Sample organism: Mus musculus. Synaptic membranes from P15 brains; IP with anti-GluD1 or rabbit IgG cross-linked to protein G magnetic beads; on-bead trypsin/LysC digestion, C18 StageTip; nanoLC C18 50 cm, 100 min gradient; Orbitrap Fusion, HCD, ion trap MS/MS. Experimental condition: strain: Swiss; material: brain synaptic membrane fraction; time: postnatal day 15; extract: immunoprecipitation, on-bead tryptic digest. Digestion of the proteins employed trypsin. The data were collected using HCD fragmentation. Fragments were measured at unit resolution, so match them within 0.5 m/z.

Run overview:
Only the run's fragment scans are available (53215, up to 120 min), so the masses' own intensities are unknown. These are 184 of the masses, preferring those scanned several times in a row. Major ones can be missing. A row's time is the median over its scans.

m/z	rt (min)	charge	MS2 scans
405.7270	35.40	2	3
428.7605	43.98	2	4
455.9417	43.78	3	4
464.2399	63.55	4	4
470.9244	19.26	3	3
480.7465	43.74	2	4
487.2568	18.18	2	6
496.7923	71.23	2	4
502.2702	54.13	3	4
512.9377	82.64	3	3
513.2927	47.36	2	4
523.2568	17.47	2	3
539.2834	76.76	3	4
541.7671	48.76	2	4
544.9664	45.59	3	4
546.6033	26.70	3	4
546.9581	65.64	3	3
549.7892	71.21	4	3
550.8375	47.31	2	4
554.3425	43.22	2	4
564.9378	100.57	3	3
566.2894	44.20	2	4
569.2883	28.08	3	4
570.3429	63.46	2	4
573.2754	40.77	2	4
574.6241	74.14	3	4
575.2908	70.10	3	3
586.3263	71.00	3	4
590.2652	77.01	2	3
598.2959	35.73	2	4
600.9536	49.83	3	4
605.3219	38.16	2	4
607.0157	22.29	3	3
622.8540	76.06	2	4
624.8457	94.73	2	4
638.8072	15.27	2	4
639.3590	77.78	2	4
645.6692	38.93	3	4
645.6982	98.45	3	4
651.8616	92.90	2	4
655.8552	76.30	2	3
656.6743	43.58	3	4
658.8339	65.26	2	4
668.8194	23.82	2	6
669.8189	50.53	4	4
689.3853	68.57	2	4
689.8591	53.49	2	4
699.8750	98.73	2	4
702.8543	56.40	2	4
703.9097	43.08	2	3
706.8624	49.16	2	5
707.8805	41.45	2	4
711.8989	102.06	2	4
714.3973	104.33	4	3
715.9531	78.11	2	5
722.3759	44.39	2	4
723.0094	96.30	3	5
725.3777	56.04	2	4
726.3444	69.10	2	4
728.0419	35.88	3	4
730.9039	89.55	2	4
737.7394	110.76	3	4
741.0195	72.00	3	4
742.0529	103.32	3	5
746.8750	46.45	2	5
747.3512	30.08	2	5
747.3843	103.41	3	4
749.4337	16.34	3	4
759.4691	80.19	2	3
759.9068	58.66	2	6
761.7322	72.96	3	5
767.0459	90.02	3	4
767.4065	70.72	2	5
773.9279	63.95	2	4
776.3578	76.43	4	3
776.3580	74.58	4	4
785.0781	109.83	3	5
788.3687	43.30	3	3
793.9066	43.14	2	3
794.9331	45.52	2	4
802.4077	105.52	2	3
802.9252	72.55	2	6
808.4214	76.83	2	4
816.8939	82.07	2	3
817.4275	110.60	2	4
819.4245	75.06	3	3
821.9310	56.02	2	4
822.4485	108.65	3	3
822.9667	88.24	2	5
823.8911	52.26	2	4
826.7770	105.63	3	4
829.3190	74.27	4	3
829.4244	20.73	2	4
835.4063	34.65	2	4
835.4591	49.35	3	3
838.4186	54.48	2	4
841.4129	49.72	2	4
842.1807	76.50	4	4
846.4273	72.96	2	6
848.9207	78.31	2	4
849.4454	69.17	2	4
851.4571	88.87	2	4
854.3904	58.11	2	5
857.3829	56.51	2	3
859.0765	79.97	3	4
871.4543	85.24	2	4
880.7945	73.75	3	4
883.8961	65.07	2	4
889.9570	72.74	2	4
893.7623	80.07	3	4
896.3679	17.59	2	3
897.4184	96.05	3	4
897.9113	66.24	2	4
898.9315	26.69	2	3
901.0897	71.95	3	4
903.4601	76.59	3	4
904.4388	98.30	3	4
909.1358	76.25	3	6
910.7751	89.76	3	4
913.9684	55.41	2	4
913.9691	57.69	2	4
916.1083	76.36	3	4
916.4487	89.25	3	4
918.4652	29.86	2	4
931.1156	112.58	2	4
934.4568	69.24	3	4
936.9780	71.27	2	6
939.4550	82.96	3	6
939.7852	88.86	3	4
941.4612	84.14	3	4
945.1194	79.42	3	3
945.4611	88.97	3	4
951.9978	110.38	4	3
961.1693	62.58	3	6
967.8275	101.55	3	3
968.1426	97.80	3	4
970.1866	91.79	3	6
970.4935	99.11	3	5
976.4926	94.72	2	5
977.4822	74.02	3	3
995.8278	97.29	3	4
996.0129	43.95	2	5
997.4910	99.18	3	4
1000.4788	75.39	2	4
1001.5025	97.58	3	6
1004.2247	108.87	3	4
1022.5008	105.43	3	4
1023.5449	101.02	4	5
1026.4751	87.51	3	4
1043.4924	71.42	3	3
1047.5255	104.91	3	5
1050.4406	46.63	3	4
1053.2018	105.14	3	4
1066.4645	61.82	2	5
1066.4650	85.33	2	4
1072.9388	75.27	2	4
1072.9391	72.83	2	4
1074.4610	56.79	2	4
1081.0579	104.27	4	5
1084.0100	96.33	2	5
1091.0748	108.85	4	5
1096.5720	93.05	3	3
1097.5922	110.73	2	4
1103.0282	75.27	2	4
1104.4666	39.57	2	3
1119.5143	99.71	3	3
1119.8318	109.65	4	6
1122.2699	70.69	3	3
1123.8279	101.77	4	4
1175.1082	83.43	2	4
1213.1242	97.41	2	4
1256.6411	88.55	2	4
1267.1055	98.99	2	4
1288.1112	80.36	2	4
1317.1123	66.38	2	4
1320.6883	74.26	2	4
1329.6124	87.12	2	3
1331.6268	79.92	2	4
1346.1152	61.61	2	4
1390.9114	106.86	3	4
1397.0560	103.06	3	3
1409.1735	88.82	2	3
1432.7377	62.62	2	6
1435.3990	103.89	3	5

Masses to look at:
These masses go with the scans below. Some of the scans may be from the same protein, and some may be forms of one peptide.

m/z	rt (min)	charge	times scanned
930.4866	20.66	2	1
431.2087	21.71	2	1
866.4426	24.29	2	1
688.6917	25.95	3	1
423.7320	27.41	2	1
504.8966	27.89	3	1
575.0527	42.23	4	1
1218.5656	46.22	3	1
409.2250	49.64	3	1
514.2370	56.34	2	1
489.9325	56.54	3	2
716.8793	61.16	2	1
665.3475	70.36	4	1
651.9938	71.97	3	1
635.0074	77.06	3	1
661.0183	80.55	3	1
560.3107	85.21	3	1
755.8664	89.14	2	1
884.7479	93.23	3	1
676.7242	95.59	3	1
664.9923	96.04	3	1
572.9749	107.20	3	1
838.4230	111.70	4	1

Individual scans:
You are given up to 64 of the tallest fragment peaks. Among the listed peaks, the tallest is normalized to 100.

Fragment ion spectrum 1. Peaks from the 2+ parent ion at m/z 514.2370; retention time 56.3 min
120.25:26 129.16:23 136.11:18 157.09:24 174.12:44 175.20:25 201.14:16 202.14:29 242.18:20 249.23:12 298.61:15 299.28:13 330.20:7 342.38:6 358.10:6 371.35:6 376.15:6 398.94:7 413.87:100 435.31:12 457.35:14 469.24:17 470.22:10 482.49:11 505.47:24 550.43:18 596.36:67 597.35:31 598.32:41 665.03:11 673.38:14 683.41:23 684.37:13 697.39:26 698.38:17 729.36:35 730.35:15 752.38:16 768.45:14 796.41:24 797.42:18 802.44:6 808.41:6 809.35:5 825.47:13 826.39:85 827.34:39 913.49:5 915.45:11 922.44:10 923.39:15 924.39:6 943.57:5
Identified fragments: imm. F 120.25; y1-H2O 157.09; a2 174.12; b2 202.14; b3 299.28; y6²⁺ 413.87; y7²⁺ 457.35; y3 469.24; p-H2O²⁺ 505.47; y4 598.32; y5 729.36; y5 isotope 730.35; y6-H2O 808.41; y6 826.39; y6 isotope 827.34; y7 913.49
Possible peptides:
1. NSPMEFFR [0.99]
Protein: Ribosomal protein S6 kinase delta-1 (Rps6kc1, Q8BLK9)

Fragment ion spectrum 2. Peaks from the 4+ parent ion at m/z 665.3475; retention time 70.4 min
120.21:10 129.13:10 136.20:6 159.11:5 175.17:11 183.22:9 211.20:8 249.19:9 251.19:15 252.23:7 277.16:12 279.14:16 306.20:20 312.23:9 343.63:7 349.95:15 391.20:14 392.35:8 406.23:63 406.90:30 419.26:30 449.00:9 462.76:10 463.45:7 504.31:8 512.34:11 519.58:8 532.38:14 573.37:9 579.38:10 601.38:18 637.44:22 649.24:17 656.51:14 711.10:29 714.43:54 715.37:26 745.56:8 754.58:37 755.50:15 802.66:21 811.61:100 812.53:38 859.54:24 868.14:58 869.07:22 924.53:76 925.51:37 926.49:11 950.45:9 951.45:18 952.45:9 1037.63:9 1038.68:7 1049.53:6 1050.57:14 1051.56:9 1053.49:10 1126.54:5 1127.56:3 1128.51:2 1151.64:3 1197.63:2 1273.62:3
Identified fragments: imm. F 120.21; y1 175.17; b2-H2O 183.22; y2 312.23; b7²⁺ 406.23; b8²⁺ 462.76; y4 512.34; b9²⁺ 519.58; y14³⁺ 579.38; b5 601.38; y10²⁺ 637.44; y16³⁺ 649.24; y11²⁺ 711.10; b6 714.43; b6 isotope 715.37; y12²⁺ 754.58; y13-H2O²⁺ 802.66; y13²⁺ or b7 811.61; y14²⁺ 868.14; b8 or y15²⁺ 924.53; b9 1037.63; b9 isotope 1038.68; y9 1126.54; y9 isotope 1127.56; y10 1273.62
Possible peptides:
1. SIREDLPIINSFFKDDQQSLHR [0.98]
Protein: Transport and Golgi organization protein 1 homolog (Mia3, Q8BI84)

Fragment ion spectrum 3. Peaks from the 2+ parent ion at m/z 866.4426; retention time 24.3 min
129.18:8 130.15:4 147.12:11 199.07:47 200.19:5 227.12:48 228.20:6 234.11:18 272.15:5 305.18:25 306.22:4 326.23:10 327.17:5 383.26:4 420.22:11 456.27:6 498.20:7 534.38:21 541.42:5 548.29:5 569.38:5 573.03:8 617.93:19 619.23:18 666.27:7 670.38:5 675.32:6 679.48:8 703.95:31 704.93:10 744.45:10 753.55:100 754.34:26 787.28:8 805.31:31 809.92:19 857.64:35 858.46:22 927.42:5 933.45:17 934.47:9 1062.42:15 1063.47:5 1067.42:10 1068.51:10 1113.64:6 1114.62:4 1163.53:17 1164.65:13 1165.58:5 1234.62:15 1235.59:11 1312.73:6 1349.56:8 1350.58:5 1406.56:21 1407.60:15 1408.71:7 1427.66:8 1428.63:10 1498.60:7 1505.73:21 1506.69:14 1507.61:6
Identified fragments: y1 147.12; a2 199.07; b2 227.12; y2 234.11; y3 305.18; b3 326.23; b4 383.26; y4 420.22; b5 498.20; a6 541.42; y5 548.29; b6 569.38; y12²⁺ 617.93; y6 619.23; y13-H2O²⁺ 666.27; b7 670.38; y13²⁺ 675.32; y14²⁺ 703.95; y15-H2O²⁺ 744.45; y15²⁺ 753.55; y8-H2O 787.28; y8 805.31; y16²⁺ 809.92; p-H2O²⁺ 857.64; b9 927.42; y9 933.45; y9 isotope 934.47; y10 1062.42; y10 isotope 1063.47; b11 1113.64; b11 isotope 1114.62; y11 1163.53; y11 isotope 1164.65; y12 1234.62; y12 isotope 1235.59; b13 1312.73; y13 1349.56; y13 isotope 1350.58; y14 1406.56; y14 isotope 1407.60; b14 1427.66; b15 1498.60; y15 1505.73; y15 isotope 1506.69
Possible peptides:
1. IIVGDATEKGEAQDASK [0.99]
Protein: Splicing factor 45 (Rbm17, Q8JZX4)

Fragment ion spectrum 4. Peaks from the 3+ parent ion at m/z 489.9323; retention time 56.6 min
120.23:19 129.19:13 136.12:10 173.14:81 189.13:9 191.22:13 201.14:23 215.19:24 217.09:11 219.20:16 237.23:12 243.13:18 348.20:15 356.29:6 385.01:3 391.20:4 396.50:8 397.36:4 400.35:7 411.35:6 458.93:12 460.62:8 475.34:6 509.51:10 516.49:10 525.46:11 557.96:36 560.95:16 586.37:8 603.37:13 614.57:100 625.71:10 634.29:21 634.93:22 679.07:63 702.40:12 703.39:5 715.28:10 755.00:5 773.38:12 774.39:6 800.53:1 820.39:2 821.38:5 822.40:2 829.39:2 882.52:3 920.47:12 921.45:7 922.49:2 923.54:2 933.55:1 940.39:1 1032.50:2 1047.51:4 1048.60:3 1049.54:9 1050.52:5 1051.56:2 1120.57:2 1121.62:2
Identified fragments: a2 173.14; b2 201.14; b3 348.20; a4 391.20; y4 475.34; y9-H2O²⁺ 516.49; y9²⁺ 525.46; y10²⁺ 560.95; y5-NH3 586.37; y5 603.37; y11²⁺ 634.29; y6 702.40; y6 isotope 703.39; y7 773.38; y7 isotope 774.39; y8 920.47; y8 isotope 921.45; b10-NH3 1047.51; b10-NH3 isotope 1048.60; y9 1049.54; y9 isotope 1050.52; y10 1120.57
Possible peptides:
1. SLFAEFAVQAEKK [0.99]
Protein: FRY like transcription coactivator (Fryl, F8VQ05)

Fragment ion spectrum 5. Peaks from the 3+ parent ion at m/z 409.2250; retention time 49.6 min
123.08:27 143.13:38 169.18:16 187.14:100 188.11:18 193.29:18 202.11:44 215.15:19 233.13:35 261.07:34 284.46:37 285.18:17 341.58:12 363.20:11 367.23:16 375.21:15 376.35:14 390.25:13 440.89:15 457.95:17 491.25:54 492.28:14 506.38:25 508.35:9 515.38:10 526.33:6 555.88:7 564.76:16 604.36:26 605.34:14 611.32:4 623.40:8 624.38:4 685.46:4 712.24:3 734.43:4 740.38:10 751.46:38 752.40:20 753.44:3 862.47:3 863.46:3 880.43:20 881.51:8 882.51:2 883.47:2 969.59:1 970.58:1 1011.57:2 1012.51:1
Identified fragments: a2 187.14; y5³⁺ 202.11; b2 215.15; y2-H2O 285.18; y6-H2O²⁺ 367.23; y3 390.25; y7²⁺ 440.89; y4 491.25; y4 isotope 492.28; y8²⁺ 506.38; y5 604.36; y6-NH3 734.43; y6 751.46; y6 isotope 752.40; y7-H2O 862.47; y7 880.43; y7 isotope 881.51; y8 1011.57; y8 isotope 1012.51
Possible peptides:
1. TLMEFITSRK [0.99]
Protein: FRY like transcription coactivator (Fryl, F8VQ05)

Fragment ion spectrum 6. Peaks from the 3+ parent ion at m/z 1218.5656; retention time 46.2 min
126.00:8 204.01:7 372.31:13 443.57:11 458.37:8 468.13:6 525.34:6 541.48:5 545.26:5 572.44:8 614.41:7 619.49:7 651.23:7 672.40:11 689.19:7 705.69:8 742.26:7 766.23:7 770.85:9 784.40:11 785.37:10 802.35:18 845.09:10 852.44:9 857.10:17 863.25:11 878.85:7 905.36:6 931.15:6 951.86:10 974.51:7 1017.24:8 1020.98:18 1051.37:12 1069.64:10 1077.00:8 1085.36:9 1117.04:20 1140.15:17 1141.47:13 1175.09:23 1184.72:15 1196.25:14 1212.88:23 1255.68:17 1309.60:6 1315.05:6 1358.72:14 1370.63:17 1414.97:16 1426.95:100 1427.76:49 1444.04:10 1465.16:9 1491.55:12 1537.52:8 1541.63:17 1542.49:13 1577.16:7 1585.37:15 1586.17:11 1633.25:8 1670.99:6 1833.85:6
Identified fragments: b4 372.31; b5-NH3 468.13; b6 572.44; b8 802.35; y28³⁺ 951.86; y19²⁺ 1020.98; y20²⁺ or b23-H2O²⁺ 1085.36; y21-H2O²⁺ 1140.15; y22²⁺ 1184.72; y24²⁺ 1255.68; y28²⁺ 1426.95; y29²⁺ 1491.55; y30²⁺ 1541.63; y31²⁺ 1585.37
Possible peptides:
1. AENGLSTEPSSAAAAQEPDDSSAGQAEPVPRTEEVR [0.90]
Protein: UPF0688 protein C1orf174 homolog (Q80WR5)

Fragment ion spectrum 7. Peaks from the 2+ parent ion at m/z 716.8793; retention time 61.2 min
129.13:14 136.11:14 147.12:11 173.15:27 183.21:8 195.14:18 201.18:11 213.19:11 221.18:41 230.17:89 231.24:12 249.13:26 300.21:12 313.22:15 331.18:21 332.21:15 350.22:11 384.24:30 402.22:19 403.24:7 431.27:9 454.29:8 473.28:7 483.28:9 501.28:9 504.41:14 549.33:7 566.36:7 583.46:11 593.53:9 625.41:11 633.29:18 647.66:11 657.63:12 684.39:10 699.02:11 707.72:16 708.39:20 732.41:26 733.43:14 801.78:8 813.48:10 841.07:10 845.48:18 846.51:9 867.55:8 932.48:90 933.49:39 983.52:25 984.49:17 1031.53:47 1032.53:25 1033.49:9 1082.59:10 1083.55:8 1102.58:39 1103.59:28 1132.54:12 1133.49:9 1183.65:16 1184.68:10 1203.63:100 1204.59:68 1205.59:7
Identified fragments: y1-H2O 129.13; y1 147.12; b2 230.17; b3-H2O 313.22; b3 331.18; b4-H2O 384.24; b4 402.22; b4 isotope 403.24; a5 473.28; b5-H2O 483.28; b5 501.28; y4 504.41; y5 633.29; b7-NH3 684.39; y6 732.41; y6 isotope 733.43; y7 845.48; y7 isotope 846.51; y8 932.48; y8 isotope 933.49; y9 1031.53; y9 isotope 1032.53; y10 1102.58; y10 isotope 1103.59; y11 1203.63; y11 isotope 1204.59
Possible peptides:
1. TQTAVSIVEEDLK [0.99]
Protein: Transport and Golgi organization protein 1 homolog (Mia3, Q8BI84)

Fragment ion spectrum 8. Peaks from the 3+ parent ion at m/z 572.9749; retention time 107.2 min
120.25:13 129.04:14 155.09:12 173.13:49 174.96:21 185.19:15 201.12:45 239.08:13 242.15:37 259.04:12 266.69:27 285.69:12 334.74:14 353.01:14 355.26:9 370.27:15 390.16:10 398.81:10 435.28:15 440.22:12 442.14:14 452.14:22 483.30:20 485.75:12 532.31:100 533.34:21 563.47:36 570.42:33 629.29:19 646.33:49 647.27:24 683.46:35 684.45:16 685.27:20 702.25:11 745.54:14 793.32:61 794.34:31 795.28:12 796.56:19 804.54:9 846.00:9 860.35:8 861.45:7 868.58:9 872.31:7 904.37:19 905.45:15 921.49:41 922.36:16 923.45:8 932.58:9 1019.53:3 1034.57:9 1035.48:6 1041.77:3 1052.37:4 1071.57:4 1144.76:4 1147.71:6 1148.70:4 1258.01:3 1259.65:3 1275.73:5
Identified fragments: imm. F 120.25; a2 173.13; b2 201.12; y4²⁺ 266.69; b5²⁺ 285.69; b7²⁺ 398.81; y3 435.28; y4 532.31; y4 isotope 533.34; b5 570.42; y5-NH3 or y10-H2O²⁺ 629.29; y5 646.33; y5 isotope 647.27; b6 683.46; b6 isotope 684.45; y11²⁺ 702.25; y6 793.32; y6 isotope 794.34; b7 796.56; y7 921.49; y7 isotope 922.36; y8 1034.57; y8 isotope 1035.48; b9 1071.57; y9 1147.71; y9 isotope 1148.70; y10 1275.73
Possible peptides:
1. SLIQQLLQFNPMER [0.99]
Protein: Ribosomal protein S6 kinase delta-1 (Rps6kc1, Q8BLK9)

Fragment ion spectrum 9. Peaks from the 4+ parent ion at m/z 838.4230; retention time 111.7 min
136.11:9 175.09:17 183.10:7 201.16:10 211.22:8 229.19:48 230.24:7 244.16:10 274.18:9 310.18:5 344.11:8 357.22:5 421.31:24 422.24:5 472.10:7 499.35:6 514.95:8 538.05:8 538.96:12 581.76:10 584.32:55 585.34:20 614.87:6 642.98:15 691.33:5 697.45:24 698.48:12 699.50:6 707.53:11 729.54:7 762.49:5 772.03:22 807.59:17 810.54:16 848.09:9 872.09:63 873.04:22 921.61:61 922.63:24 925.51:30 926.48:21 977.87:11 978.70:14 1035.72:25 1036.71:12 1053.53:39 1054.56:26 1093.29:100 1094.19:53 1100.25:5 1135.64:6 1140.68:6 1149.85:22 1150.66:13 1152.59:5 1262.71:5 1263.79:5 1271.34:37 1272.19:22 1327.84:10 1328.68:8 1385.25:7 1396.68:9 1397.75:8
Identified fragments: imm. Y 136.11; y1 175.09; y3²⁺ 211.22; y2 274.18; y3 421.31; y3 isotope 422.24; b4 499.35; b14³⁺ 514.95; b10²⁺ 538.05; b15³⁺ 538.96; b16³⁺ 581.76; y4 584.32; y4 isotope 585.34; b17³⁺ 614.87; b12²⁺ 642.98; y5 697.45; y5 isotope 698.48; b13²⁺ 707.53; b14²⁺ 772.03; b15²⁺ 807.59; y6 810.54; b23³⁺ 848.09; b16²⁺ 872.09; b17²⁺ 921.61; y7 925.51; y7 isotope 926.48; b18²⁺ or b26³⁺ 977.87; b19²⁺ 1035.72; y8 1053.53; y8 isotope 1054.56; b20²⁺ 1093.29; b21-H2O²⁺ 1140.68; b21²⁺ 1149.85; y10-H2O 1263.79; b23²⁺ 1271.34; b24²⁺ 1327.84; y11 1396.68; y11 isotope 1397.75
Possible peptides:
1. NRDLGSKESSPLEEAEVLDDIQDLIYFVR [0.99]
Protein: Transport and Golgi organization protein 1 homolog (Mia3, Q8BI84)

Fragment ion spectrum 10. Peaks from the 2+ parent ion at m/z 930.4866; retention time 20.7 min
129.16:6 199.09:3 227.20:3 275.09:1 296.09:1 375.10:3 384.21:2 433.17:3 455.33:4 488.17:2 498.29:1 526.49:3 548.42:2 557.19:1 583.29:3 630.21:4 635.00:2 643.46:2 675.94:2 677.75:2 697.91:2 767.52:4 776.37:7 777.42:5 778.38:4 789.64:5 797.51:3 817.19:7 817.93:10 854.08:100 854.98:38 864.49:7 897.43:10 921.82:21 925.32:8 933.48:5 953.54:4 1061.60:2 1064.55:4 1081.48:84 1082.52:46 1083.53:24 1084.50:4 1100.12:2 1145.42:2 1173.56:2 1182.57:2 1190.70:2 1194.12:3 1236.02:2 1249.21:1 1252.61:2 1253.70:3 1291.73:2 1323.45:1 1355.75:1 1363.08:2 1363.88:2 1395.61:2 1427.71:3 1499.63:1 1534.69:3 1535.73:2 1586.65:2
Against scan 3, the neutral mass is about 128.09 Da heavier. The peaks in common include scan 3's b2 and b14. Moved by the same mass: that scan's y3 to 433.17 (y4 here), y8 to 933.48 (y9 here), y9 to 1061.60 (y10 here), y14 to 1534.69 (y15 here).
Identified fragments: y1-H2O 129.16; a2 199.09; b2 227.20; y4 433.17; p-H2O²⁺ 921.82; y9 933.48; y10 1061.60; b14 1427.71; y15 1534.69; y15 isotope 1535.73
Possible peptides:
1. IIVGDATEKGEAQDASKK [0.90]
Protein: Splicing factor 45 (Rbm17, Q8JZX4)

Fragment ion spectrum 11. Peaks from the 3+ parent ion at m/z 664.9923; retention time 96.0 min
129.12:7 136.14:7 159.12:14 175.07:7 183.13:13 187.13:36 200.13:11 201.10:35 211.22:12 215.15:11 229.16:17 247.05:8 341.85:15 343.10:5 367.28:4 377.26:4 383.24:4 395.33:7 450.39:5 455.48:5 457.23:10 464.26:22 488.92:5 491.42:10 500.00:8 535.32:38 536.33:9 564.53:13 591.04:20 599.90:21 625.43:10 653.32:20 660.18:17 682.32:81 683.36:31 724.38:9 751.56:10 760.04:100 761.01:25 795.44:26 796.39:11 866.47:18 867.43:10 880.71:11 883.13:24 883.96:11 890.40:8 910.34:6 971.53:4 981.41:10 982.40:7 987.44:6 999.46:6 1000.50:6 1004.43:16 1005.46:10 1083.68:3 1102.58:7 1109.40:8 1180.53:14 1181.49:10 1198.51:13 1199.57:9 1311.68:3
Identified fragments: y1 175.07; a2 201.10; b2-H2O 211.22; b2 229.16; y6²⁺ 341.85; y3 377.26; b4-H2O 457.23; y4 464.26; y9-H2O²⁺ 488.92; b9-H2O²⁺ 491.42; y5 535.32; y5 isotope 536.33; b10²⁺ 564.53; b11²⁺ 599.90; y6 682.32; y6 isotope 683.36; y14²⁺ 760.04; y7 795.44; y7 isotope 796.39; y8 866.47; y8 isotope 867.43; y16²⁺ 883.13; b9 999.46; b11-H2O 1180.53; b11-H2O isotope 1181.49; b11 1198.51; b11 isotope 1199.57; b12 1311.68
Possible peptides:
1. EVMDPREAAQAIFASMAR [0.99]
Protein: Vang-like protein 2 (Vangl2, Q91ZD4)

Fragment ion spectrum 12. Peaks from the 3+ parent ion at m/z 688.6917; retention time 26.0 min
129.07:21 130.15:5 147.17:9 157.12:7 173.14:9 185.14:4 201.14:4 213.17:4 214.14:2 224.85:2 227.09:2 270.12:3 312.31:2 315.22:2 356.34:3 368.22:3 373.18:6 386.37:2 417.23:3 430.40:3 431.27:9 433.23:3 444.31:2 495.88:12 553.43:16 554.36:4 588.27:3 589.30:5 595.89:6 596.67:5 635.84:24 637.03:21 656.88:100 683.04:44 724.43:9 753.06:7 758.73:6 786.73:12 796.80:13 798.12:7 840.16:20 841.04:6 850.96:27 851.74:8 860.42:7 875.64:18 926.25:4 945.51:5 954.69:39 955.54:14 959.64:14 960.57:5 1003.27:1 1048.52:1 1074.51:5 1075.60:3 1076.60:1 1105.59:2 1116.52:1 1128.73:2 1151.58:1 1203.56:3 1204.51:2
Identified fragments: a1 or y1-H2O 129.07; y1 147.17; y4 444.31; b8²⁺ 495.88; b9²⁺ 553.43; p-H2O³⁺ 683.04; b6 724.43; y8 860.42; y16²⁺ 926.25; y17²⁺ 954.69; y9 or b17²⁺ 959.64; y10 1074.51; y10 isotope 1075.60; b9 1105.59; y11 1203.56
Possible peptides:
1. RGPLWNHEDVSSKNPSIK [0.99]
Protein: FRY like transcription coactivator (Fryl, F8VQ05)

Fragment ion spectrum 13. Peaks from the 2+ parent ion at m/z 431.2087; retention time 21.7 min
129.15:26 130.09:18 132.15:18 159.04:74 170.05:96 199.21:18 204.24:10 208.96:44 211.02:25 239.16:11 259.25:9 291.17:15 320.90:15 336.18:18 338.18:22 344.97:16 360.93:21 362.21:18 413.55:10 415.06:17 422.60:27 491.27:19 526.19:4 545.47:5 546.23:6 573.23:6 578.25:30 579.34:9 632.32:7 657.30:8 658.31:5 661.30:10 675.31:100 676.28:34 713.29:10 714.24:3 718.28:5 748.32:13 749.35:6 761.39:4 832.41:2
Identified fragments: y1-H2O 129.15; y2 204.24; y3 291.17; y7²⁺ 338.18; y4 362.21; y5 491.27; y6 578.25; y6 isotope 579.34; y7-H2O 657.30; y7 675.31; y7 isotope 676.28
Possible peptides:
1. WPSEASGK [0.99]
Protein: Transport and Golgi organization protein 1 homolog (Mia3, Q8BI84)

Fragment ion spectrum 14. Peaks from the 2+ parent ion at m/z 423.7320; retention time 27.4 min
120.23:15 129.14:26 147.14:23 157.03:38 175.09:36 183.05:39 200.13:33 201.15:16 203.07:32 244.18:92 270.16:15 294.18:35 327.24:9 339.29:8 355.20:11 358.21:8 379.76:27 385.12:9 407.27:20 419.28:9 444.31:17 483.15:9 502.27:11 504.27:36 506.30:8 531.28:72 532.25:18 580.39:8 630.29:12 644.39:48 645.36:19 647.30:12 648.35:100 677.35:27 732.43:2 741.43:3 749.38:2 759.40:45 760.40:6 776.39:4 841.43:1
Identified fragments: y1-H2O 129.14; y1 147.14; a2 175.09; b2 203.07; y2 244.18; y3-H2O 339.29; b4-H2O 385.12; y4 444.31; y5 531.28; y5 isotope 532.25; y6 644.39; y6 isotope 645.36; y7-H2O 741.43; y7 759.40; y7 isotope 760.40
Possible peptides:
1. SDISSLPK [0.99]
Protein: UPF0688 protein C1orf174 homolog (Q80WR5)

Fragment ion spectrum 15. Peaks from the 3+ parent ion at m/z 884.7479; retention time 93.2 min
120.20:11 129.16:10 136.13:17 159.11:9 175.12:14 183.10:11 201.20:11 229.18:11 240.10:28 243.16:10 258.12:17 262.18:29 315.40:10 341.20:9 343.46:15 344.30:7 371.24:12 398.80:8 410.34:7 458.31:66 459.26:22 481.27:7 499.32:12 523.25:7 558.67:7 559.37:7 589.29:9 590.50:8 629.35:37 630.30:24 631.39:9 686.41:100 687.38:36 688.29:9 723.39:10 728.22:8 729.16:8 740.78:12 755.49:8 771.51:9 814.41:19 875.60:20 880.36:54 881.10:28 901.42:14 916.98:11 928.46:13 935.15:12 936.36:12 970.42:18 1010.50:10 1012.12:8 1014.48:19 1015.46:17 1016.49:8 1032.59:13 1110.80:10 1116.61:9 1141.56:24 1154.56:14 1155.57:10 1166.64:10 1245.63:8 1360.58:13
Identified fragments: imm. F 120.20; b2 159.11; y1 175.12; b3-H2O 240.10; b3 258.12; y2 262.18; b4 371.24; y4 458.31; y4 isotope 459.26; b5-H2O 481.27; b5 499.32; y5 589.29; y6 686.41; y6 isotope 687.38; y7 814.41; b9-H2O 901.42; y8 928.46; y18²⁺ 1012.12; b10-H2O 1014.48; b10 or b19²⁺ 1032.59; y20²⁺ 1141.56; y11 1245.63; y12 1360.58
Possible peptides:
1. ASVLQMDSSIFLDDDSNQPMPVSR [0.99]
Protein: UPF0688 protein C1orf174 homolog (Q80WR5)

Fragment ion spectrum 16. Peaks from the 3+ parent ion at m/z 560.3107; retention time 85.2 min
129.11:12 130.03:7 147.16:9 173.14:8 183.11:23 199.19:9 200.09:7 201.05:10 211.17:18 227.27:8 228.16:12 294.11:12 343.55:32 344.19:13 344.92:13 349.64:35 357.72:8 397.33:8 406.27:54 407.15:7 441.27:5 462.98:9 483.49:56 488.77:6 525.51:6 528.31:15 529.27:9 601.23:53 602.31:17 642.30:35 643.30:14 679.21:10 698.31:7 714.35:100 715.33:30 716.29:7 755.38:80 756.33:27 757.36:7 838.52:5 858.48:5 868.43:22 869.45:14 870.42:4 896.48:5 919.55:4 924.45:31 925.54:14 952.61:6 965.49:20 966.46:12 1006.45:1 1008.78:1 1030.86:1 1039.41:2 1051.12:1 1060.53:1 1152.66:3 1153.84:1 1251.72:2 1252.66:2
Relative to scan 2, this peptide measures about 979.45 Da lighter. Recurring here: that scan's b5, b6, b7²⁺ and b8²⁺. Shifted by that mass: that scan's y9 to 147.16 (y1 here), y10 to 294.11 (y2 here).
Identified fragments: y1-H2O 129.11; y1 147.16; a2 173.14; b2-H2O 183.11; b2 201.05; y2 294.11; b6²⁺ 357.72; b7-H2O²⁺ 397.33; b7²⁺ 406.27; y3 441.27; b8²⁺ 462.98; y8²⁺ 483.49; y4 528.31; b5 601.23; b5 isotope 602.31; y5 642.30; y5 isotope 643.30; b6 714.35; b6 isotope 715.33; y6 755.38; y6 isotope 756.33; y7 868.43; y7 isotope 869.45; a8 896.48; b8 924.45; b8 isotope 925.54; y8 965.49; y8 isotope 966.46
Possible peptides:
1. SIREDLPIINSFFK [0.99]
Protein: Transport and Golgi organization protein 1 homolog (Mia3, Q8BI84)

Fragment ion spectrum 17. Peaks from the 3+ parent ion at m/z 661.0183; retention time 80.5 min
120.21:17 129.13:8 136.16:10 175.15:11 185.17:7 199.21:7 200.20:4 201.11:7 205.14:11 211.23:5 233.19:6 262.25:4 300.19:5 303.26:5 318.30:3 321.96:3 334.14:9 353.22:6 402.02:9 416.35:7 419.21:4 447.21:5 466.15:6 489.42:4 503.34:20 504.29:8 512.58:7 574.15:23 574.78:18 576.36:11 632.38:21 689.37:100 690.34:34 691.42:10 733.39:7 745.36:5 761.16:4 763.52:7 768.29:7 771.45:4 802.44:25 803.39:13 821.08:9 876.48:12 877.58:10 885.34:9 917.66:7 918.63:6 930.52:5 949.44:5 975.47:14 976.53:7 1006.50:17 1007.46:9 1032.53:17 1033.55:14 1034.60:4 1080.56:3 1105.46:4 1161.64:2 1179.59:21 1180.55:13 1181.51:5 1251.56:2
Identified fragments: y1 175.15; b2 205.14; y2 303.26; b3 334.14; y7²⁺ 402.02; y3 416.35; a4 419.21; b4 447.21; y4 503.34; y4 isotope 504.29; y5 632.38; y6 689.37; y6 isotope 690.34; y7 802.44; y7 isotope 803.39; b8 876.48; y17²⁺ 917.66; y8 949.44; b9 975.47; b9 isotope 976.53; y9 1006.50; y9 isotope 1007.46; b10 1032.53; b10 isotope 1033.55; y10 1105.46; b11-H2O 1161.64; b11 1179.59; b11 isotope 1180.55
Possible peptides:
1. FGEITKEAVGFLGESLQR [0.99]
Protein: FRY like transcription coactivator (Fryl, F8VQ05)

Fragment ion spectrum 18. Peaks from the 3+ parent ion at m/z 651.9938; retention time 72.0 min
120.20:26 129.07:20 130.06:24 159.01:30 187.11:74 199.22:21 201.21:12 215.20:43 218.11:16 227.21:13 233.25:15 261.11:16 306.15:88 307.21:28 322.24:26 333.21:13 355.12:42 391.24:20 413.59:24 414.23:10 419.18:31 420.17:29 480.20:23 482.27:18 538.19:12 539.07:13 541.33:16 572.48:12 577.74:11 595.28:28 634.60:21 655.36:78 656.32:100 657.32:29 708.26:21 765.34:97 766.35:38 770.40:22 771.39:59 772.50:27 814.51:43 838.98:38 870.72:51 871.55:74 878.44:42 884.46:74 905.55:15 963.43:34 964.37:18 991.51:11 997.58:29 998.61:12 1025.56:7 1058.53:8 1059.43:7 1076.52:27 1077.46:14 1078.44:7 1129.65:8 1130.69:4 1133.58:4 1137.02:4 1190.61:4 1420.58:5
Identified fragments: imm. F 120.20; y1-H2O 129.07; y1-NH3 130.06; a2 201.21; y3 333.21; y4 480.20; b9²⁺ 482.27; b10²⁺ 539.07; y5 595.28; y6 708.26; y7 765.34; y7 isotope 766.35; y8 878.44; b9 963.43; b9 isotope 964.37; y9 991.51; b10-H2O 1058.53; b10 1076.52; b10 isotope 1077.46; y11-NH3 1190.61
Possible peptides:
1. IDSKDSTSELLGLDFGEK [0.90]
Protein: Ribosomal protein S6 kinase delta-1 (Rps6kc1, Q8BLK9)

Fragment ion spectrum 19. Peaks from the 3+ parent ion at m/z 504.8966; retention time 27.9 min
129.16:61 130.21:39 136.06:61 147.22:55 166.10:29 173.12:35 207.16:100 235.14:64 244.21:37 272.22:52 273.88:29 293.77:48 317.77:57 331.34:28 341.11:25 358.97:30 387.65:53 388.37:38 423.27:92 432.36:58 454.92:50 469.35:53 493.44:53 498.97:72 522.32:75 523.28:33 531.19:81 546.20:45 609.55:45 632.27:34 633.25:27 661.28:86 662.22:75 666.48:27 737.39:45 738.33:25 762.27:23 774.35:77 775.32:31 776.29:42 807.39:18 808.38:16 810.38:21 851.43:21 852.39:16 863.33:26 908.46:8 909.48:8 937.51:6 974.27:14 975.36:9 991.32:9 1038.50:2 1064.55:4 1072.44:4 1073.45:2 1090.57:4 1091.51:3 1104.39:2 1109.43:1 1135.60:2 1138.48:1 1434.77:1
Identified fragments: y1-H2O 129.16; y1 147.22; b2 173.12; y3 423.27; b8²⁺ 432.36; p-H2O³⁺ 498.97; y4 522.32; y4 isotope 523.28; b5 531.19; b10²⁺ 546.20; y6 737.39; y6 isotope 738.33; b7 776.29; y7 851.43; b8 863.33; b9 991.32; b10-H2O 1072.44; b10 1090.57; b10 isotope 1091.51
Possible peptides:
1. DGRSDMNSQVFEK [0.99]
Protein: Transport and Golgi organization protein 1 homolog (Mia3, Q8BI84)

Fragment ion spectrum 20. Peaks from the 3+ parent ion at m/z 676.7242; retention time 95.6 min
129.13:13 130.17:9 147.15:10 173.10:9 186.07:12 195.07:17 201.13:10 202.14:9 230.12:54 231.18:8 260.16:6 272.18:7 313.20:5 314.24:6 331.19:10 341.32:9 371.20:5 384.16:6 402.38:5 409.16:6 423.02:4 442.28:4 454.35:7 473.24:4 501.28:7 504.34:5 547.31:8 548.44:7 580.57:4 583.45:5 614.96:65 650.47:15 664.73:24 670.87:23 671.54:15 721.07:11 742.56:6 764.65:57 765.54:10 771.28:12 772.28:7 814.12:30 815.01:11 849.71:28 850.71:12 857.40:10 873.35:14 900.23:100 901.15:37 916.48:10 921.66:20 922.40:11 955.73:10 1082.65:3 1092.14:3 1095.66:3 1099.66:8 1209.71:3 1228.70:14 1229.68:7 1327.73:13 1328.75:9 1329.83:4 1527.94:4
Relative to scan 7, the neutral mass is about 595.41 Da heavier. The peaks in common include that scan's b2, b3, b4 and y1. Shifted by that mass: scan 7's y4 to 1099.66 (y9 here), y5 to 1228.70 (y10 here), y6 to 1327.73 (y11 here).
Identified fragments: y1-H2O 129.13; y1 147.15; b2 230.12; y2 260.16; b3-H2O 313.20; b3-NH3 314.24; b3 331.19; y3-NH3 371.20; b4-H2O 384.16; b4 402.38; a5 473.24; y10²⁺ 614.96; y11²⁺ 664.73; p-H2O³⁺ 670.87; y12²⁺ 721.07; y6 742.56; y13²⁺ or b14²⁺ 764.65; y14²⁺ 814.12; y15²⁺ 849.71; y16²⁺ 900.23; y9-NH3 1082.65; y9 1099.66; y10 1228.70; y10 isotope 1229.68; y11 1327.73; y11 isotope 1328.75
Possible peptides:
1. TQTAVSIVEEDLKLLQLK [0.99]
Protein: Transport and Golgi organization protein 1 homolog (Mia3, Q8BI84)

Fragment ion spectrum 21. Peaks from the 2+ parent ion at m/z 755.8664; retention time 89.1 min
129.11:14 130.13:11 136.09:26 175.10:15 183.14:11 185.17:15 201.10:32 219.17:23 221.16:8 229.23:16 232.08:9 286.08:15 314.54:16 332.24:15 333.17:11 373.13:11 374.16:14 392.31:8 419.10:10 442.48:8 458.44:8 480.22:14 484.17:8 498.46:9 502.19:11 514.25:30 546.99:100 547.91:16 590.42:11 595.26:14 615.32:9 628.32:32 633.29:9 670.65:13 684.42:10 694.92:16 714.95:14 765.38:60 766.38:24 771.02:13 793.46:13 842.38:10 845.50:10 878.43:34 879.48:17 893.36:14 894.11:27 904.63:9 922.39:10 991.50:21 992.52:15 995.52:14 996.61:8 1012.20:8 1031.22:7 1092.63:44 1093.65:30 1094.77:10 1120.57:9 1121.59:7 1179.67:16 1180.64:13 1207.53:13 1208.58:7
Compared with scan 18, the neutral mass is about 443.24 Da lighter. Recurring here: that scan's y4, y5, y7, y8 and y9. Shifted by that mass: scan 18's b10 to 633.29 (b6 here).
Identified fragments: y1-H2O 129.11; a2 175.10; b2-H2O 185.17; b3-H2O 286.08; b4-H2O 373.13; y4 480.22; b5-H2O 502.19; y5 595.26; b6-H2O 615.32; b6 633.29; y7 765.38; y7 isotope 766.38; y8 878.43; y8 isotope 879.48; y9 991.50; y9 isotope 992.52; b10 1031.22; y10 1120.57; y10 isotope 1121.59; y11 1207.53; y11 isotope 1208.58
Possible peptides:
1. DSTSELLGLDFGEK [0.99]
Protein: Ribosomal protein S6 kinase delta-1 (Rps6kc1, Q8BLK9)

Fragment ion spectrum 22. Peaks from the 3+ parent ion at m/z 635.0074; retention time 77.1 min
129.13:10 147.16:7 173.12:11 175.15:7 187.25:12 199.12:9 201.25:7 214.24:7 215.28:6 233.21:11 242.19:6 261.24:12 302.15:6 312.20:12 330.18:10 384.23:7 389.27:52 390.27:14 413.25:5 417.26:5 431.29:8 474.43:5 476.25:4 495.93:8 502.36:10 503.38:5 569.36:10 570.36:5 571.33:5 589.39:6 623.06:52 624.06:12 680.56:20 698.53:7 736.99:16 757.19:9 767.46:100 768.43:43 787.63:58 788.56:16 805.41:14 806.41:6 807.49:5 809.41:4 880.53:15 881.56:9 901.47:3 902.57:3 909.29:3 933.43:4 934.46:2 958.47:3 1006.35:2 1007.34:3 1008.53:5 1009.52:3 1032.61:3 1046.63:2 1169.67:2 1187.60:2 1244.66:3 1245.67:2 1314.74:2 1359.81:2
Identified fragments: y1-H2O 129.13; y1 147.16; b2-H2O 199.12; y2-H2O 242.19; a3 302.15; b3-H2O or y8³⁺ 312.20; b3 330.18; b4-H2O 413.25; b4 431.29; b11-H2O²⁺ 589.39; y11²⁺ 623.06; y12²⁺ 680.56; y13²⁺ 736.99; y14²⁺ 787.63; y7 805.41; y7 isotope 806.41; y8 933.43; y8 isotope 934.46; y9 1032.61; y11 1244.66; y11 isotope 1245.67; y12 1359.81
Possible peptides:
1. (ac)-SSITIDPDVKPGEYVIK [0.99]
Protein: FRY like transcription coactivator (Fryl, F8VQ05)

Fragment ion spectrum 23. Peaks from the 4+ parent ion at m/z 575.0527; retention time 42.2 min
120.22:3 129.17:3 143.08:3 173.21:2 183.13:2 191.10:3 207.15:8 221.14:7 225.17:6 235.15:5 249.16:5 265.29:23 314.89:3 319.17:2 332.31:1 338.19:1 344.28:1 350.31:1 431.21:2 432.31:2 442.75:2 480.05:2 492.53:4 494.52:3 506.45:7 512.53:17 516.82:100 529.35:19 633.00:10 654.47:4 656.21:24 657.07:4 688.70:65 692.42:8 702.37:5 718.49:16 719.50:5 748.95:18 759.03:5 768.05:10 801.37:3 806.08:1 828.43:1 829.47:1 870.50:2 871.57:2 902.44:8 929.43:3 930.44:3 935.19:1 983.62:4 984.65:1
Identified fragments: a2 207.15; b2 235.15; y5²⁺ 265.29; y6²⁺ 314.89; y3 319.17; y4 432.31; y10²⁺ 492.53; y5 529.35; y19³⁺ 656.21; y20³⁺ 688.70
Possible peptides:
1. FSPPEETGPSRELGGKVPISGR [0.90]
Protein: Transport and Golgi organization protein 1 homolog (Mia3, Q8BI84)

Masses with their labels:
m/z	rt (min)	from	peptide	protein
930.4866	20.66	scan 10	IIVGDATEKGEAQDASKK	Rbm17
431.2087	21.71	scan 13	WPSEASGK	Mia3
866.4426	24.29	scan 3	IIVGDATEKGEAQDASK	Rbm17
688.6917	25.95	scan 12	RGPLWNHEDVSSKNPSIK	Fryl
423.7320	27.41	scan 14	SDISSLPK	UPF0688 protein C1orf174 homolog (Q80WR5)
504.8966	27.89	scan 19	DGRSDMNSQVFEK	Mia3
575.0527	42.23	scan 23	FSPPEETGPSRELGGKVPISGR	Mia3
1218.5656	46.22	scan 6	AENGLSTEPSSAAAAQEPDDSSAGQAEPVPRTEEVR	UPF0688 protein C1orf174 homolog (Q80WR5)
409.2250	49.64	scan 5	TLMEFITSRK	Fryl
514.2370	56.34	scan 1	NSPMEFFR	Rps6kc1
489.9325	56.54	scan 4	SLFAEFAVQAEKK	Fryl
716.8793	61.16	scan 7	TQTAVSIVEEDLK	Mia3
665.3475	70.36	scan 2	SIREDLPIINSFFKDDQQSLHR	Mia3
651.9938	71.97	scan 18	IDSKDSTSELLGLDFGEK	Rps6kc1
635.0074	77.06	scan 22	(ac)-SSITIDPDVKPGEYVIK	Fryl
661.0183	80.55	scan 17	FGEITKEAVGFLGESLQR	Fryl
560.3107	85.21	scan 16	SIREDLPIINSFFK	Mia3
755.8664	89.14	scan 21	DSTSELLGLDFGEK	Rps6kc1
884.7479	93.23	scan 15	ASVLQMDSSIFLDDDSNQPMPVSR	UPF0688 protein C1orf174 homolog (Q80WR5)
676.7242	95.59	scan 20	TQTAVSIVEEDLKLLQLK	Mia3
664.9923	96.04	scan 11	EVMDPREAAQAIFASMAR	Vangl2
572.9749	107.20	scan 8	SLIQQLLQFNPMER	Rps6kc1
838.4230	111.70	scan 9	NRDLGSKESSPLEEAEVLDDIQDLIYFVR	Mia3

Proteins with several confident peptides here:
- Scans 1, 8, 18 and 21: 4 peptides of Ribosomal protein S6 kinase delta-1 (Rps6kc1, Q8BLK9). These scans cover residues 589-614 and 1016-1029 of its 1056 residues.
- Scans 2, 7, 9, 13, 16, 19, 20 and 23: 8 peptides of Transport and Golgi organization protein 1 homolog (Mia3, Q8BI84). These scans cover residues 609-630, 729-741, 898-919, 982-1010, 1487-1504 and 1743-1750 of its 1930 residues.
- Scans 3 and 10: 2 peptides of Splicing factor 45 (Rbm17, Q8JZX4). These scans cover residues 277-294 of its 405 residues.
- Scans 4, 5, 12, 17 and 22: 5 peptides of FRY like transcription coactivator (Fryl, F8VQ05). These scans cover residues 2-31, 1753-1780 and 2721-2738 of its 3007 residues.
- Scans 6, 14 and 15: 3 peptides of UPF0688 protein C1orf174 homolog (Q80WR5). These scans cover residues 78-85 and 129-188 of its 230 residues.